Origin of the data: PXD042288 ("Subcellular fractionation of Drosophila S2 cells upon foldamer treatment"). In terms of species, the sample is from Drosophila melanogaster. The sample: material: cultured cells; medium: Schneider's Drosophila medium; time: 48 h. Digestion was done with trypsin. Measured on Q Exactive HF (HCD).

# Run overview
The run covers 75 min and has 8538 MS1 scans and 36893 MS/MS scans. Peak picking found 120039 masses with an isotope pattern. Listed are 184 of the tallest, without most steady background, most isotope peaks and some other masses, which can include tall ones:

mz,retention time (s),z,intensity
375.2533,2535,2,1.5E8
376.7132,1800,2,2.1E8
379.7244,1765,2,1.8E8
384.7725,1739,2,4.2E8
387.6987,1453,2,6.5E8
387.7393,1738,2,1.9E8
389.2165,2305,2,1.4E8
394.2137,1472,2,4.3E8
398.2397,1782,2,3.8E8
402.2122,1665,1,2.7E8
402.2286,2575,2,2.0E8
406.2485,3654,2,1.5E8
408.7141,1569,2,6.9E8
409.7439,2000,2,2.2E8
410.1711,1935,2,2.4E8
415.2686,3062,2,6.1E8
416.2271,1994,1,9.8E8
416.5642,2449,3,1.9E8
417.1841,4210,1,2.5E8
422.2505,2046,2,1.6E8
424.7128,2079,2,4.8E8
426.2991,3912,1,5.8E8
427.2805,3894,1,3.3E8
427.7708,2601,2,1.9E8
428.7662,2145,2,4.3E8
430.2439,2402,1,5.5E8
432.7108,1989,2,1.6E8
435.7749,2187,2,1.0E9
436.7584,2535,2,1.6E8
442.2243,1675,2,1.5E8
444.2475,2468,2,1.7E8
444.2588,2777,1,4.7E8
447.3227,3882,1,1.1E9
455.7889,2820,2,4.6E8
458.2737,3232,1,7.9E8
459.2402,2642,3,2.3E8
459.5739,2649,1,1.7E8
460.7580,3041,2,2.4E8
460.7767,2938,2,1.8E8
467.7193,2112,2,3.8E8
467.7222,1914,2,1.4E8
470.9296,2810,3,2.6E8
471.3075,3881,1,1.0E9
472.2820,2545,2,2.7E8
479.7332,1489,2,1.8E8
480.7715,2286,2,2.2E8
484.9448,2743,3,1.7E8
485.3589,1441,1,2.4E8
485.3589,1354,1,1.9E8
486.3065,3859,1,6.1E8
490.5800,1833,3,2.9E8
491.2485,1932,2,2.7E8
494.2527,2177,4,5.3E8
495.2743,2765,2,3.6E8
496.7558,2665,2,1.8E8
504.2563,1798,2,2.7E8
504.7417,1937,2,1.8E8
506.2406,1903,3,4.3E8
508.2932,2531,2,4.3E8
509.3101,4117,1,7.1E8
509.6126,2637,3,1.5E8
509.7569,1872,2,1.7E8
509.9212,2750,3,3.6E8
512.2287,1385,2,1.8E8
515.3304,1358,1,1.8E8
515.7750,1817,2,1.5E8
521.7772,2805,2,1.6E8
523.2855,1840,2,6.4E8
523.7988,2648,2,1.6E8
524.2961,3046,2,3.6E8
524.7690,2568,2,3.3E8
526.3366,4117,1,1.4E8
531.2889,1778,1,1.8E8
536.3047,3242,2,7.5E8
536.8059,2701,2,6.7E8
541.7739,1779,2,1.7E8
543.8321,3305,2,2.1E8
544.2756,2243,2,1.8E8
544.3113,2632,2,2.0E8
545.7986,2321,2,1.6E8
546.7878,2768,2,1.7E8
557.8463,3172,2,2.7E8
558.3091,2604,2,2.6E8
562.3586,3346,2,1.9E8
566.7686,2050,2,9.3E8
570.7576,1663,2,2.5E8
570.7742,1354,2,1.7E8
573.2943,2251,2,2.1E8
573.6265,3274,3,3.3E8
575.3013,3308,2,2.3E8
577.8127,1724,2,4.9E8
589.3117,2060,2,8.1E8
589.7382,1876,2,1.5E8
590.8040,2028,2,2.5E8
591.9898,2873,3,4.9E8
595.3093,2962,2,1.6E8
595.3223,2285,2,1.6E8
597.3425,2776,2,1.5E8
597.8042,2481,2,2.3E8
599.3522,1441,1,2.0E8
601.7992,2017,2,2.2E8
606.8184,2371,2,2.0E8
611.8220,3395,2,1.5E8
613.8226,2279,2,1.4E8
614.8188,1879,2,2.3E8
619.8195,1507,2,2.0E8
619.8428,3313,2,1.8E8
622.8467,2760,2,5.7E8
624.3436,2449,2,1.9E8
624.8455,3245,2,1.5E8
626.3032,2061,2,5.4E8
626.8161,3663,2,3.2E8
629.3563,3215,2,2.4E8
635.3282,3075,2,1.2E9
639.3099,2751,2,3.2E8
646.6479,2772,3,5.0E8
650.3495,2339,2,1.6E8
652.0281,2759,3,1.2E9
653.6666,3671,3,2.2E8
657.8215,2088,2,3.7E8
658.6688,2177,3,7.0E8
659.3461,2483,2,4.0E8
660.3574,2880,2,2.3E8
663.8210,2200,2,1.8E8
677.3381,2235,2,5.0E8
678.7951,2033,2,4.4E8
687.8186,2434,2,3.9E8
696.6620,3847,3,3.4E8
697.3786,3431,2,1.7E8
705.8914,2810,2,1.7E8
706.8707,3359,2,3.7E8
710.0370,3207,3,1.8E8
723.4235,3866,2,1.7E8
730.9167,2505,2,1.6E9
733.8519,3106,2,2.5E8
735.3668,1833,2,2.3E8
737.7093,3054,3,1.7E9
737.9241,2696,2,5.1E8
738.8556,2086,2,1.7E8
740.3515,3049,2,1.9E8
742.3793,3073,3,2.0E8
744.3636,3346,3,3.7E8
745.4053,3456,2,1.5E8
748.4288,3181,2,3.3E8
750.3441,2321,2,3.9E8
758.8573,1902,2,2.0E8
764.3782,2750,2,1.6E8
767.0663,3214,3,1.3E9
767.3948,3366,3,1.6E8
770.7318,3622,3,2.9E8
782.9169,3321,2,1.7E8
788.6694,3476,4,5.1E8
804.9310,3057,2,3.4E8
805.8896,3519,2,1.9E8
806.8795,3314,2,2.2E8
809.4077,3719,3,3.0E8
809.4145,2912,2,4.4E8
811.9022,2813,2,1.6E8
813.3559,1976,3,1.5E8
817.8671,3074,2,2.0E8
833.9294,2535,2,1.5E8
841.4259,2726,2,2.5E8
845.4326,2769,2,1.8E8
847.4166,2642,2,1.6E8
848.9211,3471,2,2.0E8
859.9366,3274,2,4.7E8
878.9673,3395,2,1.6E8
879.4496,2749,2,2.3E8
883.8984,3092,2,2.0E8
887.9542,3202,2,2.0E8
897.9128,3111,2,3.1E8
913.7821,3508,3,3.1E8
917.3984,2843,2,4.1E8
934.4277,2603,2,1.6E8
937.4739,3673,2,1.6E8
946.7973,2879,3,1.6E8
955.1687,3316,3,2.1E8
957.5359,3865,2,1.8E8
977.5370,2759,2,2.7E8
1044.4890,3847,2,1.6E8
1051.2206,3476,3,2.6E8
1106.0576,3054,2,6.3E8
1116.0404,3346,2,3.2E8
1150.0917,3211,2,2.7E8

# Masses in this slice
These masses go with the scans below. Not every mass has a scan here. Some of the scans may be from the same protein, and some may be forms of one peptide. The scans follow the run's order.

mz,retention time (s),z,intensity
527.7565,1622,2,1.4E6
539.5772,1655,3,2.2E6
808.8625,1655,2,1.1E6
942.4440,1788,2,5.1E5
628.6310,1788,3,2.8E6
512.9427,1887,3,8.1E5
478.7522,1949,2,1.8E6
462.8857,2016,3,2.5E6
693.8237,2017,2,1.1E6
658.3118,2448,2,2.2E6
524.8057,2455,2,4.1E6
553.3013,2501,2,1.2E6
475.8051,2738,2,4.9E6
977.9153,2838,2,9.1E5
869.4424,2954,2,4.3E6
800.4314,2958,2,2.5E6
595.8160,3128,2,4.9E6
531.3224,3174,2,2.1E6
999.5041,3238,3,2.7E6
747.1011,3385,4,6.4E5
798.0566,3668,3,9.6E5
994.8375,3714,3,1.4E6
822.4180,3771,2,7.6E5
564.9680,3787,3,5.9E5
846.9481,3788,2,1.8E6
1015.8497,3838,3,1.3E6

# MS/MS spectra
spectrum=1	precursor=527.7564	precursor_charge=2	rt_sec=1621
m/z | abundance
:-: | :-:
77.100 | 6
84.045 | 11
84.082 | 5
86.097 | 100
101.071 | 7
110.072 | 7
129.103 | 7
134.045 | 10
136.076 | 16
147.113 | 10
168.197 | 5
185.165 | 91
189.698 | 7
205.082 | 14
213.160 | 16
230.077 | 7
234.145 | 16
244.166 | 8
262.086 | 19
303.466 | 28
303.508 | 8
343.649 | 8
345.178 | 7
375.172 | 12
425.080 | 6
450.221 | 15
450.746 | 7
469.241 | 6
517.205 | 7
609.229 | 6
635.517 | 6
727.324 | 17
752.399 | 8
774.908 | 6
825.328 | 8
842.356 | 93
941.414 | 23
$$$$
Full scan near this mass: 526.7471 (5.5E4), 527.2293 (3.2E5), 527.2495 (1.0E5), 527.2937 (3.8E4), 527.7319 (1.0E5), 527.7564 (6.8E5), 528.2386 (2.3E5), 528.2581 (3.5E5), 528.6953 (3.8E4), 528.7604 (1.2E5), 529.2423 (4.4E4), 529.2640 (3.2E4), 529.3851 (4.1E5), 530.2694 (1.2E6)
Proposed sequence: LVDNYSESK
Confidence: 99%
Source protein: RH23112p (JhI-26, Q8IGH1)
Fragment ions: 84.045 (immonium E-H2O), 84.082 (immonium K-NH3), 86.097 (immonium L/I), 129.103 (y1-H2O+), 136.076 (immonium Y), 147.113 (y1+), 185.165 (a2+), 213.160 (b2+), 230.077 (internal-DN), 234.145 (y2+), 345.178 (y3-H2O+), 450.221 (y4+), 727.324 (y6+), 825.328 (y7-NH3+), 842.356 (y7+), 941.414 (y8+)

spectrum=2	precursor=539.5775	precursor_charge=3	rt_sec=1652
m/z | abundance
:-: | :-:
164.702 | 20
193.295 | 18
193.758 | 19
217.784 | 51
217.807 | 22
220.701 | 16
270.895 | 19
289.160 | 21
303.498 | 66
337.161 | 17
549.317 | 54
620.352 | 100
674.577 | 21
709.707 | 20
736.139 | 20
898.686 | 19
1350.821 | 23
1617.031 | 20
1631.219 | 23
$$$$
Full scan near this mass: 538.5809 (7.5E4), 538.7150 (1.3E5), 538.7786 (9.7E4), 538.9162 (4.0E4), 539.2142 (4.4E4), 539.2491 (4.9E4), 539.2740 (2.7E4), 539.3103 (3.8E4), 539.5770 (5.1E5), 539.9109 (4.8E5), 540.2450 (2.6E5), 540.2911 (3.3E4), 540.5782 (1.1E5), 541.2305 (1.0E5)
Proposed sequence: AGAHIVAPSDM[Oxidation]M[Oxidation]DNR
Confidence: 90%
Source protein: Delta-aminolevulinic acid dehydratase (Pbgs, Q9VTV9)
Fragment ions: 289.160 (y2+), 337.161 (b4+), 549.317 (b6+), 620.352 (b7+)

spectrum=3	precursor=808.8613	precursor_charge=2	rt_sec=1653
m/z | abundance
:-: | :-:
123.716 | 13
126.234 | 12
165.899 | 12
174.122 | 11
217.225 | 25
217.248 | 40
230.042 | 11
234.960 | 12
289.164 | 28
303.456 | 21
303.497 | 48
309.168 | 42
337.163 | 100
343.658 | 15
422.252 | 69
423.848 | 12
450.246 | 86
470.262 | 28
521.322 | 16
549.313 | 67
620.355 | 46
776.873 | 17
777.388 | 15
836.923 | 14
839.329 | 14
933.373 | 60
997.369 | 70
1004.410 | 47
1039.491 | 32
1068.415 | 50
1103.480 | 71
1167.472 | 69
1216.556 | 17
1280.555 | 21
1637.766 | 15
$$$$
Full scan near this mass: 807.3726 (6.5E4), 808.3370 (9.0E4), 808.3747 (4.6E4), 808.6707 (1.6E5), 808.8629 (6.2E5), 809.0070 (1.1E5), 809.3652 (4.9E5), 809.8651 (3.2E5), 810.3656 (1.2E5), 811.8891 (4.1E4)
Same neutral mass as scan 2, at another charge and at about the same time. Shared peaks include scan 2's b4+, b6+, b7+ and y2+.
Proposed sequence: AGAHIVAPSDM[Oxidation]M[Oxidation]DNR
Confidence: 90%
Source protein: Delta-aminolevulinic acid dehydratase (Pbgs, Q9VTV9)
Fragment ions: 289.164 (y2+), 309.168 (a4+), 337.163 (b4+), 422.252 (a5+), 450.246 (b5+), 521.322 (a6+), 549.313 (b6+), 620.355 (b7+), 933.373 (y8-CH4SO+), 997.369 (y8+), 1004.410 (y9-CH4SO+), 1068.415 (y9+), 1103.480 (y10-CH4SO+), 1167.472 (y10+), 1216.556 (y11-CH4SO+), 1280.555 (y11+)

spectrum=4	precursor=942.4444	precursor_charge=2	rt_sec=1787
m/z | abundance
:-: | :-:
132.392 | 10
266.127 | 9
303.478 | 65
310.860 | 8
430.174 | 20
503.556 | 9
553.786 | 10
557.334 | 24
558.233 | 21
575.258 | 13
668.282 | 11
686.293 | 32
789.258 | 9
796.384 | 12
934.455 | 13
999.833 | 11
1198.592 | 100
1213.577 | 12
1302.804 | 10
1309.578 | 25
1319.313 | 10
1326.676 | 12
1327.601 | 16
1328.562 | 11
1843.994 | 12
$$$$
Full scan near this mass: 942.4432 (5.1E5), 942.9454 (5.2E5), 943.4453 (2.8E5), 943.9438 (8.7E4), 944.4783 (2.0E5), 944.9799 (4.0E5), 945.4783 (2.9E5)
Proposed sequence: EYHQQPEEATNPELAK
Confidence: 90%
Source protein: Hepatocyte growth factor-regulated tyrosine kinase substrate (Hrs, Q960X8)
Fragment ions: 266.127 (internal-HQ), 430.174 (b3+), 557.334 (y5+), 558.233 (b4+), 668.282 (b5-H2O+), 686.293 (b5+), 796.384 (y14++), 1198.592 (y11+), 1326.676 (y12+)

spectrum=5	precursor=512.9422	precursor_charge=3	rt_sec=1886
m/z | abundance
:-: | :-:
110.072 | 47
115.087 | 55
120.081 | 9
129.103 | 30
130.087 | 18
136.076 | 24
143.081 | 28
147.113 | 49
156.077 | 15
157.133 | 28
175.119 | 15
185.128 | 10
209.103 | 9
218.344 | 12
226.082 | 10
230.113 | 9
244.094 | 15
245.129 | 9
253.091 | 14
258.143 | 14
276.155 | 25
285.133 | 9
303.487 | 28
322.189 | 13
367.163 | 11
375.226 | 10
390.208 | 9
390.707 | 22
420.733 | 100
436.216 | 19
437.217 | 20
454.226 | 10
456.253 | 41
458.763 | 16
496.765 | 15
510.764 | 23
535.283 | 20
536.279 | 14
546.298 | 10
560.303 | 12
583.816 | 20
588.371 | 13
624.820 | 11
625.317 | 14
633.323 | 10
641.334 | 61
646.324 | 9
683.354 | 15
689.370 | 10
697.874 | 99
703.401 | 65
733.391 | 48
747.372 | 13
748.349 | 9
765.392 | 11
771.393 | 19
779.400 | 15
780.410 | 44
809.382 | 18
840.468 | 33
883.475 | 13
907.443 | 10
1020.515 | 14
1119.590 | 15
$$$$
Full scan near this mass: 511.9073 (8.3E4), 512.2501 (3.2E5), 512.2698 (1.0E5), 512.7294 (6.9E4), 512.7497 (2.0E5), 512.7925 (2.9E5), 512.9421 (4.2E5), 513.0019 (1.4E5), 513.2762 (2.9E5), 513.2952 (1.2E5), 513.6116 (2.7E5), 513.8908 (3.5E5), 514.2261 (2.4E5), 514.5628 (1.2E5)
Proposed sequence: AALDQLRQEHVEK
Confidence: 99%
Source protein: Hepatocyte growth factor-regulated tyrosine kinase substrate (Hrs, Q960X8)
Fragment ions: 110.072 (immonium H), 115.087 (a2+), 129.103 (y1-H2O+), 130.087 (y1-NH3+), 143.081 (b2+), 147.113 (y1+), 258.143 (y2-H2O+), 276.155 (y2+), 375.226 (y3+), 583.816 (y9++), 641.334 (y5+), 697.874 (y11++), 733.391 (y12++)

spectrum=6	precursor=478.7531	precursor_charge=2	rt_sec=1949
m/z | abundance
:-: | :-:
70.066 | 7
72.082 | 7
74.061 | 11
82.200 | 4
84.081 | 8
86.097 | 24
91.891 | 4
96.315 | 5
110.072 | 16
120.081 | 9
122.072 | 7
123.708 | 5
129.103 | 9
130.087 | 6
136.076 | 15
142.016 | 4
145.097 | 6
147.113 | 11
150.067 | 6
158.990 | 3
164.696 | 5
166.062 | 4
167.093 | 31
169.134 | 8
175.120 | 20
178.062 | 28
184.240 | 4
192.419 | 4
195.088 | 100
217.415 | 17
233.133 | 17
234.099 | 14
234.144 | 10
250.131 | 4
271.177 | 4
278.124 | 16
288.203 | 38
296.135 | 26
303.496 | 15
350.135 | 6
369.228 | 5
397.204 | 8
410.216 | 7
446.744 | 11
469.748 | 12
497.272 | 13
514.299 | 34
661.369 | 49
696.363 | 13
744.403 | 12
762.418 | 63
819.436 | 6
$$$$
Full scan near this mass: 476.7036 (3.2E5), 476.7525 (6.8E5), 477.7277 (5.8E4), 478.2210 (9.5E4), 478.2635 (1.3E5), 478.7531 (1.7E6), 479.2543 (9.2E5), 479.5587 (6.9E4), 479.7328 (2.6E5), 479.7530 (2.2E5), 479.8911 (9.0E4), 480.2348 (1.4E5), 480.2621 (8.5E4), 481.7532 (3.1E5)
Proposed sequence: GHTFPELR
Confidence: 99%
Source protein: Hepatocyte growth factor-regulated tyrosine kinase substrate (Hrs, Q960X8)
Fragment ions: 70.066 (immonium P), 74.061 (immonium T), 86.097 (immonium L/I), 110.072 (immonium H), 120.081 (immonium F), 167.093 (a2+), 175.120 (y1+), 195.088 (b2+), 271.177 (y2-NH3+), 278.124 (b3-H2O+), 288.203 (y2+), 296.135 (b3+), 469.748 (precursor-H2O++), 497.272 (y4-NH3+), 514.299 (y4+), 661.369 (y5+), 744.403 (y6-H2O+), 762.418 (y6+)

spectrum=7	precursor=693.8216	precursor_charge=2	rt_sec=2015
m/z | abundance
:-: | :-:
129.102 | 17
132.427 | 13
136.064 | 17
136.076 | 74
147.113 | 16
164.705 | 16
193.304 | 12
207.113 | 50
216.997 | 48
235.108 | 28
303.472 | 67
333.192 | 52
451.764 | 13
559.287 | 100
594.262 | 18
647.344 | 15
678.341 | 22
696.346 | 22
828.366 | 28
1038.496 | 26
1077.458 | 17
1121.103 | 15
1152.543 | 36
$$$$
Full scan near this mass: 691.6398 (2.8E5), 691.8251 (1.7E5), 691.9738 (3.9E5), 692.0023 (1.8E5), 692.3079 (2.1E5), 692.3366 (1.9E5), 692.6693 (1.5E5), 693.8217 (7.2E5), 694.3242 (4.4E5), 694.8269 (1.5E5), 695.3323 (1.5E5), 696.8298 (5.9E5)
Proposed sequence: YANDNIHPEWK
Confidence: 90%
Source protein: RH23112p (JhI-26, Q8IGH1)
Fragment ions: 129.102 (y1-H2O+), 136.076 (immonium Y), 147.113 (y1+), 207.113 (a2+), 235.108 (b2+), 333.192 (y2+), 559.287 (y4+), 678.341 (y5-H2O+), 696.346 (y5+), 828.366 (b7+), 1038.496 (y8+), 1152.543 (y9+)

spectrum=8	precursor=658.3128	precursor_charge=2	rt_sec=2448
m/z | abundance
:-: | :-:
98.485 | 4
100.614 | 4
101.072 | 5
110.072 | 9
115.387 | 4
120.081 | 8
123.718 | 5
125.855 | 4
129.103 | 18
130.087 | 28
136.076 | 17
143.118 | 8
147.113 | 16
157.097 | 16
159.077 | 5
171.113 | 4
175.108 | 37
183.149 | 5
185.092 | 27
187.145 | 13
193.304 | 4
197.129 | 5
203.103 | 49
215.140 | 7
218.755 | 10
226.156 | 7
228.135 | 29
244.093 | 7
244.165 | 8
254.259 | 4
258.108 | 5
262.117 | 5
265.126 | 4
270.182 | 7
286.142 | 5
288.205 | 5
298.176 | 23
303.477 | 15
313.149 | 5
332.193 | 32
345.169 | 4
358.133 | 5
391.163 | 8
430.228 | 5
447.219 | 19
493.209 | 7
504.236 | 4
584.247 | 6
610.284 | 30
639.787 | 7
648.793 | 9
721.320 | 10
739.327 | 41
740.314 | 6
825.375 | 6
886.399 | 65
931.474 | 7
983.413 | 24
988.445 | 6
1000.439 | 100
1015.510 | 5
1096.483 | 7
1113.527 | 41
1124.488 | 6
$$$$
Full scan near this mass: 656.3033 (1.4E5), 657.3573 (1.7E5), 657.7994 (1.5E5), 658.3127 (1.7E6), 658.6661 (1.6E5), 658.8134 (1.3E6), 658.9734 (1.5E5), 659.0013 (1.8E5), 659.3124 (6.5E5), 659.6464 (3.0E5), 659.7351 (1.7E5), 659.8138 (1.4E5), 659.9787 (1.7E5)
Proposed sequence: TTINFEYDGQK
Confidence: 99%
Source protein: RH23112p (JhI-26, Q8IGH1)
Fragment ions: 101.072 (immonium Q), 120.081 (immonium F), 129.103 (y1-H2O+), 130.087 (y1-NH3+), 136.076 (immonium Y), 147.113 (y1+), 175.108 (a2+), 185.092 (b2-H2O+), 187.145 (internal-TI-CO), 197.129 (internal-TI-H2O), 203.103 (b2+), 215.140 (internal-TI), 228.135 (internal-IN), 262.117 (internal-NF), 298.176 (b3-H2O+), 332.193 (y3+), 391.163 (internal-NFE), 430.228 (b4+), 447.219 (y4+), 610.284 (y5+), 721.320 (y6-H2O+), 739.327 (y6+), 886.399 (y7+), 983.413 (y8-NH3+), 1000.439 (y8+), 1096.483 (y9-NH3+), 1113.527 (y9+)

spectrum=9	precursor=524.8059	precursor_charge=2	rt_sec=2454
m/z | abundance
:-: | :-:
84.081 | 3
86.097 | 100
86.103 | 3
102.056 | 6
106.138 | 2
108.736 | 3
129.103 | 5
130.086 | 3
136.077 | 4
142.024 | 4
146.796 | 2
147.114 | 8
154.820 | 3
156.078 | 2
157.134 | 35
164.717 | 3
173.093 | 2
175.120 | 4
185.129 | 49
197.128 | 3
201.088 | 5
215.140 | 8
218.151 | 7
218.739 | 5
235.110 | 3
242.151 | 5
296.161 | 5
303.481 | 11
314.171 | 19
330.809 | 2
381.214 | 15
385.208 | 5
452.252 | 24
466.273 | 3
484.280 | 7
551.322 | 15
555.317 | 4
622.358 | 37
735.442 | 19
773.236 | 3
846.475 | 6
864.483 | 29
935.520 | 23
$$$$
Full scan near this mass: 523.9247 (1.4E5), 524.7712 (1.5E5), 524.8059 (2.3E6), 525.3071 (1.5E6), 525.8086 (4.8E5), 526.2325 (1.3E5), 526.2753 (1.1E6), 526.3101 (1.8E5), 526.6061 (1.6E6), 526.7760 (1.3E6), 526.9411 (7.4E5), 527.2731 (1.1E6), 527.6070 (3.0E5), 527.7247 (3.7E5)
Proposed sequence: IAEIAVAYAK
Confidence: 99%
Source protein: Delta-aminolevulinic acid dehydratase (Pbgs, Q9VTV9)
Fragment ions: 84.081 (immonium K-NH3), 86.097 (immonium L/I), 102.056 (immonium E), 129.103 (y1-H2O+), 130.086 (y1-NH3+), 136.077 (immonium Y), 147.114 (y1+), 157.134 (a2+), 173.093 (internal-AE-CO), 185.129 (b2+), 201.088 (internal-AE), 218.151 (y2+), 235.110 (internal-AY), 242.151 (internal-AVA), 296.161 (b3-H2O+), 314.171 (b3+), 381.214 (y3+), 385.208 (internal-AEIA), 452.252 (y4+), 551.322 (y5+), 622.358 (y6+), 735.442 (y7+), 846.475 (y8-H2O+), 864.483 (y8+), 935.520 (y9+)

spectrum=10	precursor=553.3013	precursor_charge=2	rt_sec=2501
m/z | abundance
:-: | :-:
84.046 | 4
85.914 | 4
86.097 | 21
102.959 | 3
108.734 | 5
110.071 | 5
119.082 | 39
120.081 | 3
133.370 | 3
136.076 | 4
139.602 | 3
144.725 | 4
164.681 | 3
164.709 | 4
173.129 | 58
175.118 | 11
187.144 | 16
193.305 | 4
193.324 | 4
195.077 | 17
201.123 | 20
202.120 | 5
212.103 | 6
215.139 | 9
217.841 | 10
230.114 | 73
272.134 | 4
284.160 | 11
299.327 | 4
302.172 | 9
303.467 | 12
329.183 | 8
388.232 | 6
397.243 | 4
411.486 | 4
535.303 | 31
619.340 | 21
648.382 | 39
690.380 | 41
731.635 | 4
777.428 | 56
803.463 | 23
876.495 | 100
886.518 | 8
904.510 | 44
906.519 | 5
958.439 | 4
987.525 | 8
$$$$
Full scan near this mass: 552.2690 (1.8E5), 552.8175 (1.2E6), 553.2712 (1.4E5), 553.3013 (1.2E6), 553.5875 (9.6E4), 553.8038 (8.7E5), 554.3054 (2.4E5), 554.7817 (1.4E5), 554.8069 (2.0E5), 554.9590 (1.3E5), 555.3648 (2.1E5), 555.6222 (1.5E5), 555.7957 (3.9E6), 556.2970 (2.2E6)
Proposed sequence: TQVEIFVNR
Confidence: 90%
Source protein: Hepatocyte growth factor-regulated tyrosine kinase substrate (Hrs, Q960X8)
Fragment ions: 84.046 (immonium E-H2O), 86.097 (immonium L/I), 120.081 (immonium F), 175.118 (y1+), 202.120 (a2+), 212.103 (b2-H2O+), 230.114 (b2+), 272.134 (y2-NH3+), 329.183 (b3+), 388.232 (y3+), 535.303 (y4+), 648.382 (y5+), 777.428 (y6+), 876.495 (y7+), 987.525 (y8-NH3+)

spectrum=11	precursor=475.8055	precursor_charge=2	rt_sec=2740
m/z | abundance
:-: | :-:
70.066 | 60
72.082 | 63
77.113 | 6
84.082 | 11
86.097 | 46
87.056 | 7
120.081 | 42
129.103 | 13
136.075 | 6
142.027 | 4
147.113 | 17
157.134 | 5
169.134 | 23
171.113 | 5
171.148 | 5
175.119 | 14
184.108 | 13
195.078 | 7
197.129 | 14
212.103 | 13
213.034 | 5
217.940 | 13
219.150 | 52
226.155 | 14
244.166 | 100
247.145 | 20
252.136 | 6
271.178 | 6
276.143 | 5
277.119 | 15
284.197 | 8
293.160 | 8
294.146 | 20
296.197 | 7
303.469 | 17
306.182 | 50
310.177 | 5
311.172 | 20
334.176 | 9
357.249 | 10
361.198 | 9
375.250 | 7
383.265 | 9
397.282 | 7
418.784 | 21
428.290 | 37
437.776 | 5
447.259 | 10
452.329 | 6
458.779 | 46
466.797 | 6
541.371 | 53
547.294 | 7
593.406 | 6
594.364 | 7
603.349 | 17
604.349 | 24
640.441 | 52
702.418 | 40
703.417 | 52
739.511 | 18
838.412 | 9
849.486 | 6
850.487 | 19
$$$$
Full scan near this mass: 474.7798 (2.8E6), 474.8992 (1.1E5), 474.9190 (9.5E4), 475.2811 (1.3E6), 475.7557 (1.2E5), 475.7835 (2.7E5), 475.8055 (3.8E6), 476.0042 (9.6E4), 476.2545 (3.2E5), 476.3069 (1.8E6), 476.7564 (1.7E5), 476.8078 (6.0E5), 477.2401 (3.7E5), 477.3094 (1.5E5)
Proposed sequence: NPVVLALPK
Confidence: 99%
Source protein: Delta-aminolevulinic acid dehydratase (Pbgs, Q9VTV9)
Fragment ions: 70.066 (immonium P), 72.082 (immonium V), 84.082 (immonium K-NH3), 86.097 (immonium L/I), 87.056 (a1+), 129.103 (y1-H2O+), 147.113 (y1+), 169.134 (internal-PV-CO), 184.108 (a2+), 195.078 (b2-NH3+), 197.129 (internal-PV), 212.103 (b2+), 226.155 (y2-H2O+), 244.166 (y2+), 284.197 (internal-VLA), 293.160 (b3-H2O+), 294.146 (b3-NH3+), 296.197 (internal-PVV), 311.172 (b3+), 357.249 (y3+), 383.265 (internal-VVLA), 397.282 (internal-VLAL), 418.784 (y8++), 428.290 (y4+), 466.797 (precursor-H2O++), 541.371 (y5+), 593.406 (internal-PVVLAL), 594.364 (b6+), 640.441 (y6+), 739.511 (y7+)

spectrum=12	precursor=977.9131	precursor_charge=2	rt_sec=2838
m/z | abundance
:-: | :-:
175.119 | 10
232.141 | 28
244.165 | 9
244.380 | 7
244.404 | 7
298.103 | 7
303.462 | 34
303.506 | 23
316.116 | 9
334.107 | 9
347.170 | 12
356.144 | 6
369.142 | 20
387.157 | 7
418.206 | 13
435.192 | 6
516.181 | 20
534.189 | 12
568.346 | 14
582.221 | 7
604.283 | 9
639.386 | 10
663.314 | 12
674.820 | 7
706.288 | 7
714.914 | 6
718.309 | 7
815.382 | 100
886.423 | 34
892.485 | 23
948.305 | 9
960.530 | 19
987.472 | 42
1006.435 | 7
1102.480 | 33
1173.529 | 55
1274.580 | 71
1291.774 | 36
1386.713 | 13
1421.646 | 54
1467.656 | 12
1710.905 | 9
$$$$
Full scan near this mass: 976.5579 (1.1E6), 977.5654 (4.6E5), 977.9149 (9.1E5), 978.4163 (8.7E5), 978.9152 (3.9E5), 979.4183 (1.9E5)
Proposed sequence: EADAM[Oxidation]FTADTAPNWADGR
Confidence: 99%
Source protein: Hepatocyte growth factor-regulated tyrosine kinase substrate (Hrs, Q960X8)
Fragment ions: 175.119 (y1+), 232.141 (y2+), 298.103 (b3-H2O+), 316.116 (b3+), 334.107 (internal-DAM[Oxidation]), 347.170 (y3+), 369.142 (b4-H2O+), 387.157 (b4+), 418.206 (y4+), 435.192 (internal-FTAD), 516.181 (b5-H2O+), 534.189 (b5+), 604.283 (y5+), 718.309 (b7-CH4SO+), 815.382 (y7+), 886.423 (y8+), 987.472 (y9+), 1102.480 (y10+), 1173.529 (y11+), 1274.580 (y12+), 1421.646 (y13+)

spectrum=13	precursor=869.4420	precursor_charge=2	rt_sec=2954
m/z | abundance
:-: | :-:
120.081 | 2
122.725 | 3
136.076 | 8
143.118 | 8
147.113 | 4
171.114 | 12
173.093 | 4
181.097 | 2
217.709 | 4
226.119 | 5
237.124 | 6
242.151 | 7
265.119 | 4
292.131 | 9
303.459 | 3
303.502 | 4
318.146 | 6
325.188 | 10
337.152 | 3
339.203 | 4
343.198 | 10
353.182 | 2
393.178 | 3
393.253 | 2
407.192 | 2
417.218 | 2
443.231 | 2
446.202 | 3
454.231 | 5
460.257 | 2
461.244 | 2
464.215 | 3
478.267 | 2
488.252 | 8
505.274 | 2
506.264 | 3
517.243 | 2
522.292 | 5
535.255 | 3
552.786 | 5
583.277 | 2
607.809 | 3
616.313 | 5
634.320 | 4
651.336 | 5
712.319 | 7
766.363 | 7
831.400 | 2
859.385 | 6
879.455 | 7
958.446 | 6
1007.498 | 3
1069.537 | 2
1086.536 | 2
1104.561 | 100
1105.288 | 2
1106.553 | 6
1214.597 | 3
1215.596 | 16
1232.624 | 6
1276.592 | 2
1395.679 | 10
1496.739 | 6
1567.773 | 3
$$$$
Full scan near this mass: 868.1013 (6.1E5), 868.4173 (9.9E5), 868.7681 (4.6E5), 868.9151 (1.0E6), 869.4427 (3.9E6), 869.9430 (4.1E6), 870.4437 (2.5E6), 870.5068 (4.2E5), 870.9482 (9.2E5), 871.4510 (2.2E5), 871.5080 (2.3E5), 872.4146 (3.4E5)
Proposed sequence: AVATYQPQIDEEFVK
Confidence: 99%
Source protein: RH23112p (JhI-26, Q8IGH1)
Fragment ions: 120.081 (immonium F), 136.076 (immonium Y), 143.118 (a2+), 147.113 (y1+), 171.114 (b2+), 173.093 (internal-AT), 226.119 (internal-QP), 237.124 (internal-TY-CO), 242.151 (b3+), 265.119 (internal-TY), 292.131 (internal-YQ), 325.188 (b4-H2O+), 339.203 (internal-PQI), 343.198 (b4+), 393.178 (internal-TYQ), 393.253 (y3+), 454.231 (internal-PQID), 464.215 (internal-ATYQ), 478.267 (a5+), 488.252 (b5-H2O+), 505.274 (y4-NH3+), 506.264 (b5+), 517.243 (internal-YQPQ), 522.292 (y4+), 552.786 (y9++), 583.277 (internal-PQIDE), 607.809 (y10-H2O++), 616.313 (b6-H2O+), 634.320 (b6+), 651.336 (y5+), 712.319 (internal-PQIDEE), 766.363 (y6+), 879.455 (y7+), 1007.498 (y8+), 1069.537 (b10-H2O+), 1086.536 (y9-H2O+), 1104.561 (y9+), 1214.597 (y10-H2O+), 1215.596 (y10-NH3+), 1232.624 (y10+), 1395.679 (y11+), 1496.739 (y12+), 1567.773 (y13+)

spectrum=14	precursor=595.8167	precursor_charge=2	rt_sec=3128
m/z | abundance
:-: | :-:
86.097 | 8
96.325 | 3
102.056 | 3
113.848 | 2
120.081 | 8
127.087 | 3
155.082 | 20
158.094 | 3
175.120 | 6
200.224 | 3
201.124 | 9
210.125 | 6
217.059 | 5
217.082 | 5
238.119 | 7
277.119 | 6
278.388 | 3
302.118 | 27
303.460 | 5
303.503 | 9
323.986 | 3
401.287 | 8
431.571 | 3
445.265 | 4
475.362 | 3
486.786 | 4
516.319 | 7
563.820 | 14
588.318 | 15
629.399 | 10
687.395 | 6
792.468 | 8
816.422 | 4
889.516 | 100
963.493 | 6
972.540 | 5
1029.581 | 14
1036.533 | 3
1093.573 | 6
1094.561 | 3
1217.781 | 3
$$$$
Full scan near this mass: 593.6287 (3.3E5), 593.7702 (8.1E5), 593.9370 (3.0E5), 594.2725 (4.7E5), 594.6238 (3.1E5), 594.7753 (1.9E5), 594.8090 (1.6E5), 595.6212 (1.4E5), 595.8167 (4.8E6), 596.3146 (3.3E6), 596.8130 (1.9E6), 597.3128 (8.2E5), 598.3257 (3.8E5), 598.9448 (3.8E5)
Proposed sequence: PGM[Oxidation]PYLDILR
Confidence: 99%
Source protein: Delta-aminolevulinic acid dehydratase (Pbgs, Q9VTV9)
Fragment ions: 86.097 (immonium L/I), 127.087 (a2+), 155.082 (b2+), 158.094 (y1-NH3+), 175.120 (y1+), 238.119 (b3-CH4SO+), 302.118 (b3+), 401.287 (y3+), 445.265 (y7++), 516.319 (y4+), 563.820 (precursor-CH4SO++), 629.399 (y5+), 792.468 (y6+), 889.516 (y7+), 1029.581 (y9-CH4SO+), 1093.573 (y9+)

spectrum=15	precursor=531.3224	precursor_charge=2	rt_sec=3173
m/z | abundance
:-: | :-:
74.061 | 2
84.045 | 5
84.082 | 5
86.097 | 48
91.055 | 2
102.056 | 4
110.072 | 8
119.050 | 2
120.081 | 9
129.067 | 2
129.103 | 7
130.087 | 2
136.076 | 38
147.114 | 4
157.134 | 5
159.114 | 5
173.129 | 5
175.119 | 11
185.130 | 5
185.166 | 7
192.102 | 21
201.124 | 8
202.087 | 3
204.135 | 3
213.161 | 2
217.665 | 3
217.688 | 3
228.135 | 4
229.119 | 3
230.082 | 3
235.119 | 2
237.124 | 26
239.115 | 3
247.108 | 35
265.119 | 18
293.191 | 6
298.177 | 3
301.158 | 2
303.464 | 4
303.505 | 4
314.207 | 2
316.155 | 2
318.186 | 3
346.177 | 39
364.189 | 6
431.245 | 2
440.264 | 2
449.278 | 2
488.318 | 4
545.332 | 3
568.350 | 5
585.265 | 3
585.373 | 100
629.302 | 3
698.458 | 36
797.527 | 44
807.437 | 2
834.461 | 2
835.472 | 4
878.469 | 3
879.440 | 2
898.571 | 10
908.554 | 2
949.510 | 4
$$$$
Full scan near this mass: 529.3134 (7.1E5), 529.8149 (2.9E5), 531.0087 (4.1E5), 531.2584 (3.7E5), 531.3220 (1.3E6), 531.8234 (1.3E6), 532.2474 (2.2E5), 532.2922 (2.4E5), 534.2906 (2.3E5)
Proposed sequence: YTVLPSILR
Confidence: 99%
Source protein: RH23112p (JhI-26, Q8IGH1)
Fragment ions: 74.061 (immonium T), 86.097 (immonium L/I), 136.076 (immonium Y), 173.129 (internal-TV-CO), 175.119 (y1+), 185.166 (internal-VL-CO), 201.124 (internal-TV), 213.161 (internal-VL), 237.124 (a2+), 247.108 (b2-H2O+), 265.119 (b2+), 293.191 (y5++), 298.177 (internal-LPS), 314.207 (internal-TVL), 346.177 (b3-H2O+), 364.189 (b3+), 488.318 (y4+), 568.350 (y5-NH3+), 585.373 (y5+), 698.458 (y6+), 797.527 (y7+), 898.571 (y8+)

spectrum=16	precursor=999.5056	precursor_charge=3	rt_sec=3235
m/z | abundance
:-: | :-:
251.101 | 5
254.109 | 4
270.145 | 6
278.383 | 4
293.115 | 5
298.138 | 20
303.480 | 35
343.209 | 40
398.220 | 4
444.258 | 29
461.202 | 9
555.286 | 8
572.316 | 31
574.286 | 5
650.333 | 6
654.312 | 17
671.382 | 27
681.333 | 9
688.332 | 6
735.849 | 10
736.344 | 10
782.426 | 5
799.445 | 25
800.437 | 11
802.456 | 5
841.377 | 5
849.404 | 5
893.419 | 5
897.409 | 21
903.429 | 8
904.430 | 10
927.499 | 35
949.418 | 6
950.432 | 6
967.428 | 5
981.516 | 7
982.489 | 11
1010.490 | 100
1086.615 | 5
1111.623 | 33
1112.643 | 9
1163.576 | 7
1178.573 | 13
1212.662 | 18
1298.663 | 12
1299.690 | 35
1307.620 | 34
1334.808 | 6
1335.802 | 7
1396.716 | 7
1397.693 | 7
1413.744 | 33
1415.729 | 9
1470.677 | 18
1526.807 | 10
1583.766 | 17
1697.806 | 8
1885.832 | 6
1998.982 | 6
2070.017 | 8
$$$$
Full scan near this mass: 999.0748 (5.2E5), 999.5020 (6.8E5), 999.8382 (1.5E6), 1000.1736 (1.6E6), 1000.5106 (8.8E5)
Proposed sequence: SGPRPADSELPAEYLNSTLAQQVQTPAR
Confidence: 99%
Source protein: Hepatocyte growth factor-regulated tyrosine kinase substrate (Hrs, Q960X8)
Fragment ions: 270.145 (internal-TPA), 293.115 (internal-EY), 298.138 (internal-PAE), 343.209 (y3+), 398.220 (b4+), 444.258 (y4+), 461.202 (internal-PAEY), 555.286 (y5-NH3+), 572.316 (y5+), 574.286 (internal-PAEYL), 654.312 (b13++), 671.382 (y6+), 681.333 (b7+), 688.332 (internal-PAEYLN), 735.849 (b14++), 736.344 (b14++ isotope), 782.426 (y7-NH3+), 799.445 (y7+), 849.404 (b16++), 897.409 (b9+), 927.499 (y8+), 981.516 (y9-NH3+), 982.489 (a10+), 1010.490 (b10+), 1111.623 (y10+), 1163.576 (b22++), 1178.573 (b12+), 1212.662 (y11+), 1299.690 (y12+), 1307.620 (b13+), 1396.716 (y13-NH3+), 1413.744 (y13+), 1470.677 (b14+), 1526.807 (y14+), 1583.766 (b15+), 1697.806 (b16+), 1998.982 (b19+), 2070.017 (b20+)

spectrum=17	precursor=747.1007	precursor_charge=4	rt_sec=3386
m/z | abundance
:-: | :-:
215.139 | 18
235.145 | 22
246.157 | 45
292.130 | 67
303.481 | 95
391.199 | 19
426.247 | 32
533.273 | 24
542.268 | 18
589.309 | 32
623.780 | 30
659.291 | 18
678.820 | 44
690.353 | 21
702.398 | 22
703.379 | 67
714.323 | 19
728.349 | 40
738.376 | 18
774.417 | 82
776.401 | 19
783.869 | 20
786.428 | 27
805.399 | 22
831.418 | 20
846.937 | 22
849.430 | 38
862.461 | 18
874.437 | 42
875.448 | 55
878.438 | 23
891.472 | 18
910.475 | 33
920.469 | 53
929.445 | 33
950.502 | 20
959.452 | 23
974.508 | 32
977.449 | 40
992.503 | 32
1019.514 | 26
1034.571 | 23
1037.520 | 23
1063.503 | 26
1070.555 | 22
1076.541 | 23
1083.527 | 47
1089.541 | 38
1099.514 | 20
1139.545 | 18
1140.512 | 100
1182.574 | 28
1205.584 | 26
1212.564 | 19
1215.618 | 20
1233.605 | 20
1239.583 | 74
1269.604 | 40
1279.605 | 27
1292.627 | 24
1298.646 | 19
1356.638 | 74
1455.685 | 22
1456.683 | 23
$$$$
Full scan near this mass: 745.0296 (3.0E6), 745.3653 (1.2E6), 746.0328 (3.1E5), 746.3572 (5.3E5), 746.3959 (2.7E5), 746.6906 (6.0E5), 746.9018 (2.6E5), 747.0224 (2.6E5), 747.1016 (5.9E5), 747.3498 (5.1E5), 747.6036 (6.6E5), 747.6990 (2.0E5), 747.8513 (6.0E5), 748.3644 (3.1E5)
Proposed sequence: DSYPYHTLYVYQVSGEFAM[Dioxidation]LYHAAK
Confidence: 40%
Source protein: Delta-aminolevulinic acid dehydratase (Pbgs, Q9VTV9), if the peptide is right
Fragment ions: 391.199 (internal-VYQ), 426.247 (y4+), 542.268 (y9++), 589.309 (y5+), 678.820 (y12++), 702.398 (y6+), 728.349 (y13++), 783.869 (y14-NH3++), 977.449 (b8+), 1083.527 (y9+), 1140.512 (b9+), 1212.564 (y10+), 1239.583 (b10+), 1269.604 (y11+), 1356.638 (y12+), 1455.685 (y13+), 1456.683 (y13+ isotope)

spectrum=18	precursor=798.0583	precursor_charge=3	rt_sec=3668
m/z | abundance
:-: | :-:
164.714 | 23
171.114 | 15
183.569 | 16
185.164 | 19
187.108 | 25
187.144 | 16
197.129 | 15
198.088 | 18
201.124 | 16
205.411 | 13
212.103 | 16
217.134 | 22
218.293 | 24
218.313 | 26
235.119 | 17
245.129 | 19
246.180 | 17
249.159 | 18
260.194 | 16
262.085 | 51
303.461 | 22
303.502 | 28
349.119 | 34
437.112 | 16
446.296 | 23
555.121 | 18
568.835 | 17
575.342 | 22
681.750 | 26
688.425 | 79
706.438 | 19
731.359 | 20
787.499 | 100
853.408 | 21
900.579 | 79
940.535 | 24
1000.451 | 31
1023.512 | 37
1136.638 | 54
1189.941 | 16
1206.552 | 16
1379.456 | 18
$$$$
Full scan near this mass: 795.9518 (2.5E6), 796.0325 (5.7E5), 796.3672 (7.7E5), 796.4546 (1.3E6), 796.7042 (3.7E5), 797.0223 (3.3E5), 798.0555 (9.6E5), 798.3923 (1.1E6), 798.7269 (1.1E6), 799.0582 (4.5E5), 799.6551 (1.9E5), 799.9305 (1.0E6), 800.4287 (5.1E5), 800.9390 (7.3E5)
Proposed sequence: M[+15.9949]NSPNPHSSC[+58.0055]YSLLVLESIVK
Confidence: 90%
Source protein: Hepatocyte growth factor-regulated tyrosine kinase substrate (Hrs, Q960X8)
Fragment ions: 198.088 (b2-CH4SO+), 246.180 (y2+), 262.085 (b2+), 349.119 (b3+), 446.296 (y4+), 575.342 (y5+), 681.750 (b12-NH3++), 688.425 (y6+), 787.499 (y7+), 900.579 (y8+)

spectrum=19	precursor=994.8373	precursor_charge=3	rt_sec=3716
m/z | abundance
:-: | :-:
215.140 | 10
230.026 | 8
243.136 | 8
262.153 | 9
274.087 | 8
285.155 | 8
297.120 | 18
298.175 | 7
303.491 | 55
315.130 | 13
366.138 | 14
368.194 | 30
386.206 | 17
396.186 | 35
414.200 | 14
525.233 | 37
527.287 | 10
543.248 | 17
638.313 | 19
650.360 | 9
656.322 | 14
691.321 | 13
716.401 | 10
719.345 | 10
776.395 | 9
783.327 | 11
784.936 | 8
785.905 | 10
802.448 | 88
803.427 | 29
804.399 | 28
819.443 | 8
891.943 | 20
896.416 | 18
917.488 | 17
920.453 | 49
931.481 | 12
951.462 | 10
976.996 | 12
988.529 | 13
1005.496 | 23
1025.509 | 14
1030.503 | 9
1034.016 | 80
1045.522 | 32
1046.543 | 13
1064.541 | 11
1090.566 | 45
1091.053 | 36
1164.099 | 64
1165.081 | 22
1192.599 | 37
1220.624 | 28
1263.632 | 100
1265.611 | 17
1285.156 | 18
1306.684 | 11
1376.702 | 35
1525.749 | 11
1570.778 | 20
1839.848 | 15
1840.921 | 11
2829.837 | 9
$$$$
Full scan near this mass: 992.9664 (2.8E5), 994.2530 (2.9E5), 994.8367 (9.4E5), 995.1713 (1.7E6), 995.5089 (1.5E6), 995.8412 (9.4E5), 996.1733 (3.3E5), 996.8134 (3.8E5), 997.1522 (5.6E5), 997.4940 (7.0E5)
Proposed sequence: EAGGVELFIGGIGPDGHIAFNEPGSSLVSR
Confidence: 99%
Source protein: Glucosamine-6-phosphate deaminase (Gnpda, Q9VMP9)
Fragment ions: 215.140 (internal-EL-CO), 243.136 (internal-EL), 262.153 (y2+), 285.155 (internal-AGGV), 297.120 (b4-H2O+), 315.130 (b4+), 386.206 (a5+), 396.186 (b5-H2O+), 414.200 (b5+), 525.233 (b6-H2O+), 543.248 (b6+), 638.313 (b7-H2O+), 656.322 (b7+), 785.905 (y15++), 802.448 (y8+), 891.943 (y17++), 920.453 (y18++), 931.481 (y9+), 976.996 (y19++), 1005.496 (y20++), 1025.509 (y21-NH3++), 1030.503 (b11+), 1034.016 (y21++), 1045.522 (y10+), 1090.566 (y22++), 1091.053 (b22++), 1164.099 (y23++), 1192.599 (y11+), 1220.624 (y24++), 1263.632 (y12+), 1285.156 (y25++), 1376.702 (y13+), 1570.778 (y15+)

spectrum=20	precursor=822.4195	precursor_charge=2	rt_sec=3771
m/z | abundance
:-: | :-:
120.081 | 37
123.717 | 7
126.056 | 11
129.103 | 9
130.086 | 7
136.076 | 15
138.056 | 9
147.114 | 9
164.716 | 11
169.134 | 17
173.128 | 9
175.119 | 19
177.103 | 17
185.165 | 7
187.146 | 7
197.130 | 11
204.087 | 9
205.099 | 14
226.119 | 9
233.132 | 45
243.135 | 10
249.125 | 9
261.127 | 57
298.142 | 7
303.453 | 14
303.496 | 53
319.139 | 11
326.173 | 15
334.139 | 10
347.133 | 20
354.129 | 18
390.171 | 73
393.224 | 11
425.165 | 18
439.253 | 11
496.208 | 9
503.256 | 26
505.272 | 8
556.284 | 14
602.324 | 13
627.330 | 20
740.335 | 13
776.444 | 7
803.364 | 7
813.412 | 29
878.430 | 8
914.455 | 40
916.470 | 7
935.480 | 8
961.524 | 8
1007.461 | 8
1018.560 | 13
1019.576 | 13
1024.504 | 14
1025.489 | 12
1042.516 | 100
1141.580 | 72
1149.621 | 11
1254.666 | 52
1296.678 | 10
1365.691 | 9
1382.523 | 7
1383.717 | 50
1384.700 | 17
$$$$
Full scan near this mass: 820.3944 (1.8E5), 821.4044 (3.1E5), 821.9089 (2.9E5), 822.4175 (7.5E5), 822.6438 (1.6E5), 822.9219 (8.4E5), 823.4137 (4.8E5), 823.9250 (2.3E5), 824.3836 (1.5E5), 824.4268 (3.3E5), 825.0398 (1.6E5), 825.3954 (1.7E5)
Proposed sequence: M[Oxidation]LELVQTWAYAFR
Confidence: 99%
Source protein: Hepatocyte growth factor-regulated tyrosine kinase substrate (Hrs, Q960X8)
Fragment ions: 120.081 (immonium F), 136.076 (immonium Y), 175.119 (y1+), 197.130 (b2-CH4SO+), 233.132 (a2+), 243.135 (internal-LE), 261.127 (b2+), 326.173 (b3-CH4SO+), 390.171 (b3+), 393.224 (y3+), 439.253 (b4-CH4SO+), 503.256 (b4+), 556.284 (y4+), 602.324 (b5+), 627.330 (y5+), 813.412 (y6+), 914.455 (y7+), 1024.504 (y8-H2O+), 1025.489 (y8-NH3+), 1042.516 (y8+), 1141.580 (y9+), 1254.666 (y10+), 1365.691 (y11-H2O+), 1383.717 (y11+)

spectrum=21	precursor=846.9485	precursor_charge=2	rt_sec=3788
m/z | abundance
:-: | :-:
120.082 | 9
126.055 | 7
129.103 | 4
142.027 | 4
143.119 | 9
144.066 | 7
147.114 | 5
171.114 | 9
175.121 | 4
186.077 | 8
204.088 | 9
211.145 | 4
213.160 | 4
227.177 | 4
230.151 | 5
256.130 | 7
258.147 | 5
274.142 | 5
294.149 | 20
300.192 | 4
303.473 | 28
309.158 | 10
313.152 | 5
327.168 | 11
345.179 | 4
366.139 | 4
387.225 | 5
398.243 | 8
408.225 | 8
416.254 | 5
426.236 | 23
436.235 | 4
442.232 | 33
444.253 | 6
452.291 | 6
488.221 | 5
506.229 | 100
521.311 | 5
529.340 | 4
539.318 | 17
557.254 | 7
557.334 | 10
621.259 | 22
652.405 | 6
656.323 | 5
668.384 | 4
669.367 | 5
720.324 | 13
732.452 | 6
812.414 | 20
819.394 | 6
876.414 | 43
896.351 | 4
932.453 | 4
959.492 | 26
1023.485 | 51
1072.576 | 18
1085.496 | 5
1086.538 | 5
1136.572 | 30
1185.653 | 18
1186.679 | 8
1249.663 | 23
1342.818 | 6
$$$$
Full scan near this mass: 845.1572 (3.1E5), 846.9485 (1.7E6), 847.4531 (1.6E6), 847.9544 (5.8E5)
Proposed sequence: GLSSVLLFGVVDPDM[Oxidation]K
Confidence: 99%
Source protein: Delta-aminolevulinic acid dehydratase (Pbgs, Q9VTV9)
Fragment ions: 120.082 (immonium F), 129.103 (y1-H2O+), 143.119 (a2+), 147.114 (y1+), 171.114 (b2+), 213.160 (internal-VL), 227.177 (internal-LL), 230.151 (a3+), 256.130 (internal-SSV-H2O), 258.147 (b3+), 274.142 (internal-SSV), 294.149 (y2+), 300.192 (internal-SVL), 327.168 (b4-H2O+), 345.179 (b4+), 387.225 (internal-LSSV), 416.254 (a5+), 426.236 (b5-H2O+), 442.232 (y4-CH4SO+), 444.253 (b5+), 488.221 (y4-H2O+), 506.229 (y4+), 529.340 (a6+), 539.318 (b6-H2O+), 557.334 (b6+), 621.259 (y5+), 652.405 (b7-H2O+), 720.324 (y6+), 812.414 (y8-CH4SO+), 819.394 (y7+), 876.414 (y8+), 959.492 (y9-CH4SO+), 1023.485 (y9+), 1072.576 (y10-CH4SO+), 1136.572 (y10+), 1185.653 (y11-CH4SO+), 1249.663 (y11+)

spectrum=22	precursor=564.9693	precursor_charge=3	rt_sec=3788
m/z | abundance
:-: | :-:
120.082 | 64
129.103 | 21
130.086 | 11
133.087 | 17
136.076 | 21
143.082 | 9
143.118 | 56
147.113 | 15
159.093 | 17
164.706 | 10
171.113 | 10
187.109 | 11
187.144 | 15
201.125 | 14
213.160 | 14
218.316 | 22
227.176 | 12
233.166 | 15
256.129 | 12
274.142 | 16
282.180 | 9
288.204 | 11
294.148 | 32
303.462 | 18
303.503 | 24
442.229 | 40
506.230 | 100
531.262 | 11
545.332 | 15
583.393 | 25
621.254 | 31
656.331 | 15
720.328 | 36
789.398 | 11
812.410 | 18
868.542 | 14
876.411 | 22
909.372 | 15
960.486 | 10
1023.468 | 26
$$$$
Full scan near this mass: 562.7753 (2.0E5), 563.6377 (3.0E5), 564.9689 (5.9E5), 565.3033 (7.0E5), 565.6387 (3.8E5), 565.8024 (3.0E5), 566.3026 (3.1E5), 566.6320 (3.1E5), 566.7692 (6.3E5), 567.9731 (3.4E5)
Same neutral mass as scan 21, in a different charge state and at about the same time. Shared peaks include that scan's b2+, y1+, y2+, y4+, y5+, y6+, y8+ and y9+.
Proposed sequence: GLSSVLLFGVVDPDM[Oxidation]K
Confidence: 99%
Source protein: Delta-aminolevulinic acid dehydratase (Pbgs, Q9VTV9)
Fragment ions: 120.082 (immonium F), 129.103 (y1-H2O+), 130.086 (y1-NH3+), 143.118 (a2+), 147.113 (y1+), 171.113 (b2+), 187.109 (internal-SV), 201.125 (internal-LS), 213.160 (internal-VL), 227.176 (internal-LL), 256.129 (internal-SSV-H2O), 274.142 (internal-SSV), 294.148 (y2+), 442.229 (y4-CH4SO+), 506.230 (y4+), 621.254 (y5+), 720.328 (y6+), 812.410 (y8-CH4SO+), 876.411 (y8+), 1023.468 (y9+)

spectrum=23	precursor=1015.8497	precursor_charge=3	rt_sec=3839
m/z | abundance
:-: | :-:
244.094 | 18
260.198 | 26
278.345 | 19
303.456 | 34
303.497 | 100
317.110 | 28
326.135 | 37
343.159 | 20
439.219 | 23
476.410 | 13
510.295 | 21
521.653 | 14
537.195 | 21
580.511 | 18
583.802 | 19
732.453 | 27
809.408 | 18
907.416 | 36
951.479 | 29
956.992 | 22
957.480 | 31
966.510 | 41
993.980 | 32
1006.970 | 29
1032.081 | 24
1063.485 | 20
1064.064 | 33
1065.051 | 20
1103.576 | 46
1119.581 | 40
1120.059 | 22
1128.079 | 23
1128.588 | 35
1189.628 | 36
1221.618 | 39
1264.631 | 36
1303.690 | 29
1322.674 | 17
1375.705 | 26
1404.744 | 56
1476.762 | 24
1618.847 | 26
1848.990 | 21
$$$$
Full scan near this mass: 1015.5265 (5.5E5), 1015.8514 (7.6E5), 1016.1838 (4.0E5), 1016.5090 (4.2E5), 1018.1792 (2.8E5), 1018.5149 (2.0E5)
Proposed sequence: SISNDSSVQTLFM[Oxidation]TLTSLHSQQLSYIK as its M+1 isotope
Confidence: 90%
Source protein: Hepatocyte growth factor-regulated tyrosine kinase substrate (Hrs, Q960X8)
Fragment ions: 260.198 (y2+), 317.110 (internal-SND), 510.295 (y4+), 956.992 (y16++), 966.510 (y8+), 1064.064 (y18++), 1103.576 (y9+), 1119.581 (y19-NH3++), 1128.079 (y19++), 1128.588 (y19++ isotope), 1303.690 (y11+), 1404.744 (y12+), 1848.990 (y16-CH4SO+)

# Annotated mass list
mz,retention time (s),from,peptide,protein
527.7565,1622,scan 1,LVDNYSESK,JhI-26
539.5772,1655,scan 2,AGAHIVAPSDM[Oxidation]M[Oxidation]DNR,Pbgs
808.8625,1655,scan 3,AGAHIVAPSDM[Oxidation]M[Oxidation]DNR,Pbgs
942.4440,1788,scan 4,EYHQQPEEATNPELAK,Hrs
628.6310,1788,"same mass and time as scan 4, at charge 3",EYHQQPEEATNPELAK,Hrs
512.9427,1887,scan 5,AALDQLRQEHVEK,Hrs
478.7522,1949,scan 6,GHTFPELR,Hrs
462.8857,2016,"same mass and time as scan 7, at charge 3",YANDNIHPEWK,JhI-26
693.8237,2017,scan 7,YANDNIHPEWK,JhI-26
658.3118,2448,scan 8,TTINFEYDGQK,JhI-26
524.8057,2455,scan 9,IAEIAVAYAK,Pbgs
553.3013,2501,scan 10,TQVEIFVNR,Hrs
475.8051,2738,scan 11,NPVVLALPK,Pbgs
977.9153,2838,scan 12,EADAM[Oxidation]FTADTAPNWADGR,Hrs
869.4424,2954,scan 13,AVATYQPQIDEEFVK,JhI-26
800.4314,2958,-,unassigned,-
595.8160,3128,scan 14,PGM[Oxidation]PYLDILR,Pbgs
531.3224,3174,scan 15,YTVLPSILR,JhI-26
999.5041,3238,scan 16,SGPRPADSELPAEYLNSTLAQQVQTPAR,Hrs
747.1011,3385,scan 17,DSYPYHTLYVYQVSGEFAM[Dioxidation]LYHAAK (only a guess),"Pbgs, if the peptide is right"
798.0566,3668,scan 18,M[+15.9949]NSPNPHSSC[+58.0055]YSLLVLESIVK,Hrs
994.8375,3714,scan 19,EAGGVELFIGGIGPDGHIAFNEPGSSLVSR,Gnpda
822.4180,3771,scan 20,M[Oxidation]LELVQTWAYAFR,Hrs
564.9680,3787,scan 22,GLSSVLLFGVVDPDM[Oxidation]K,Pbgs
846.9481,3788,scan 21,GLSSVLLFGVVDPDM[Oxidation]K,Pbgs
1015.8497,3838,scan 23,SISNDSSVQTLFM[Oxidation]TLTSLHSQQLSYIK as its M+1 isotope,Hrs

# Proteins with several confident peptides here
- Scans 1, 7, 8, 13 and 15: 5 peptides of RH23112p (JhI-26, Q8IGH1). These scans cover residues 29-37, 41-49, 77-87, 214-224 and 237-251 of its 455 residues.
- Scans 2, 3, 9, 11, 14, 21 and 22: 5 peptides of Delta-aminolevulinic acid dehydratase (Pbgs, Q9VTV9). These scans cover residues 70-85, 97-105, 147-171 and 249-258 of its 327 residues. Scan 17 may belong here too.
- Scans 4, 5, 6, 10, 12, 16, 18, 20 and 23: 9 peptides of Hepatocyte growth factor-regulated tyrosine kinase substrate (Hrs, Q960X8). These scans cover residues 51-71, 106-118, 137-162, 229-256, 311-326, 384-392, 402-428 and 452-464 of its 760 residues.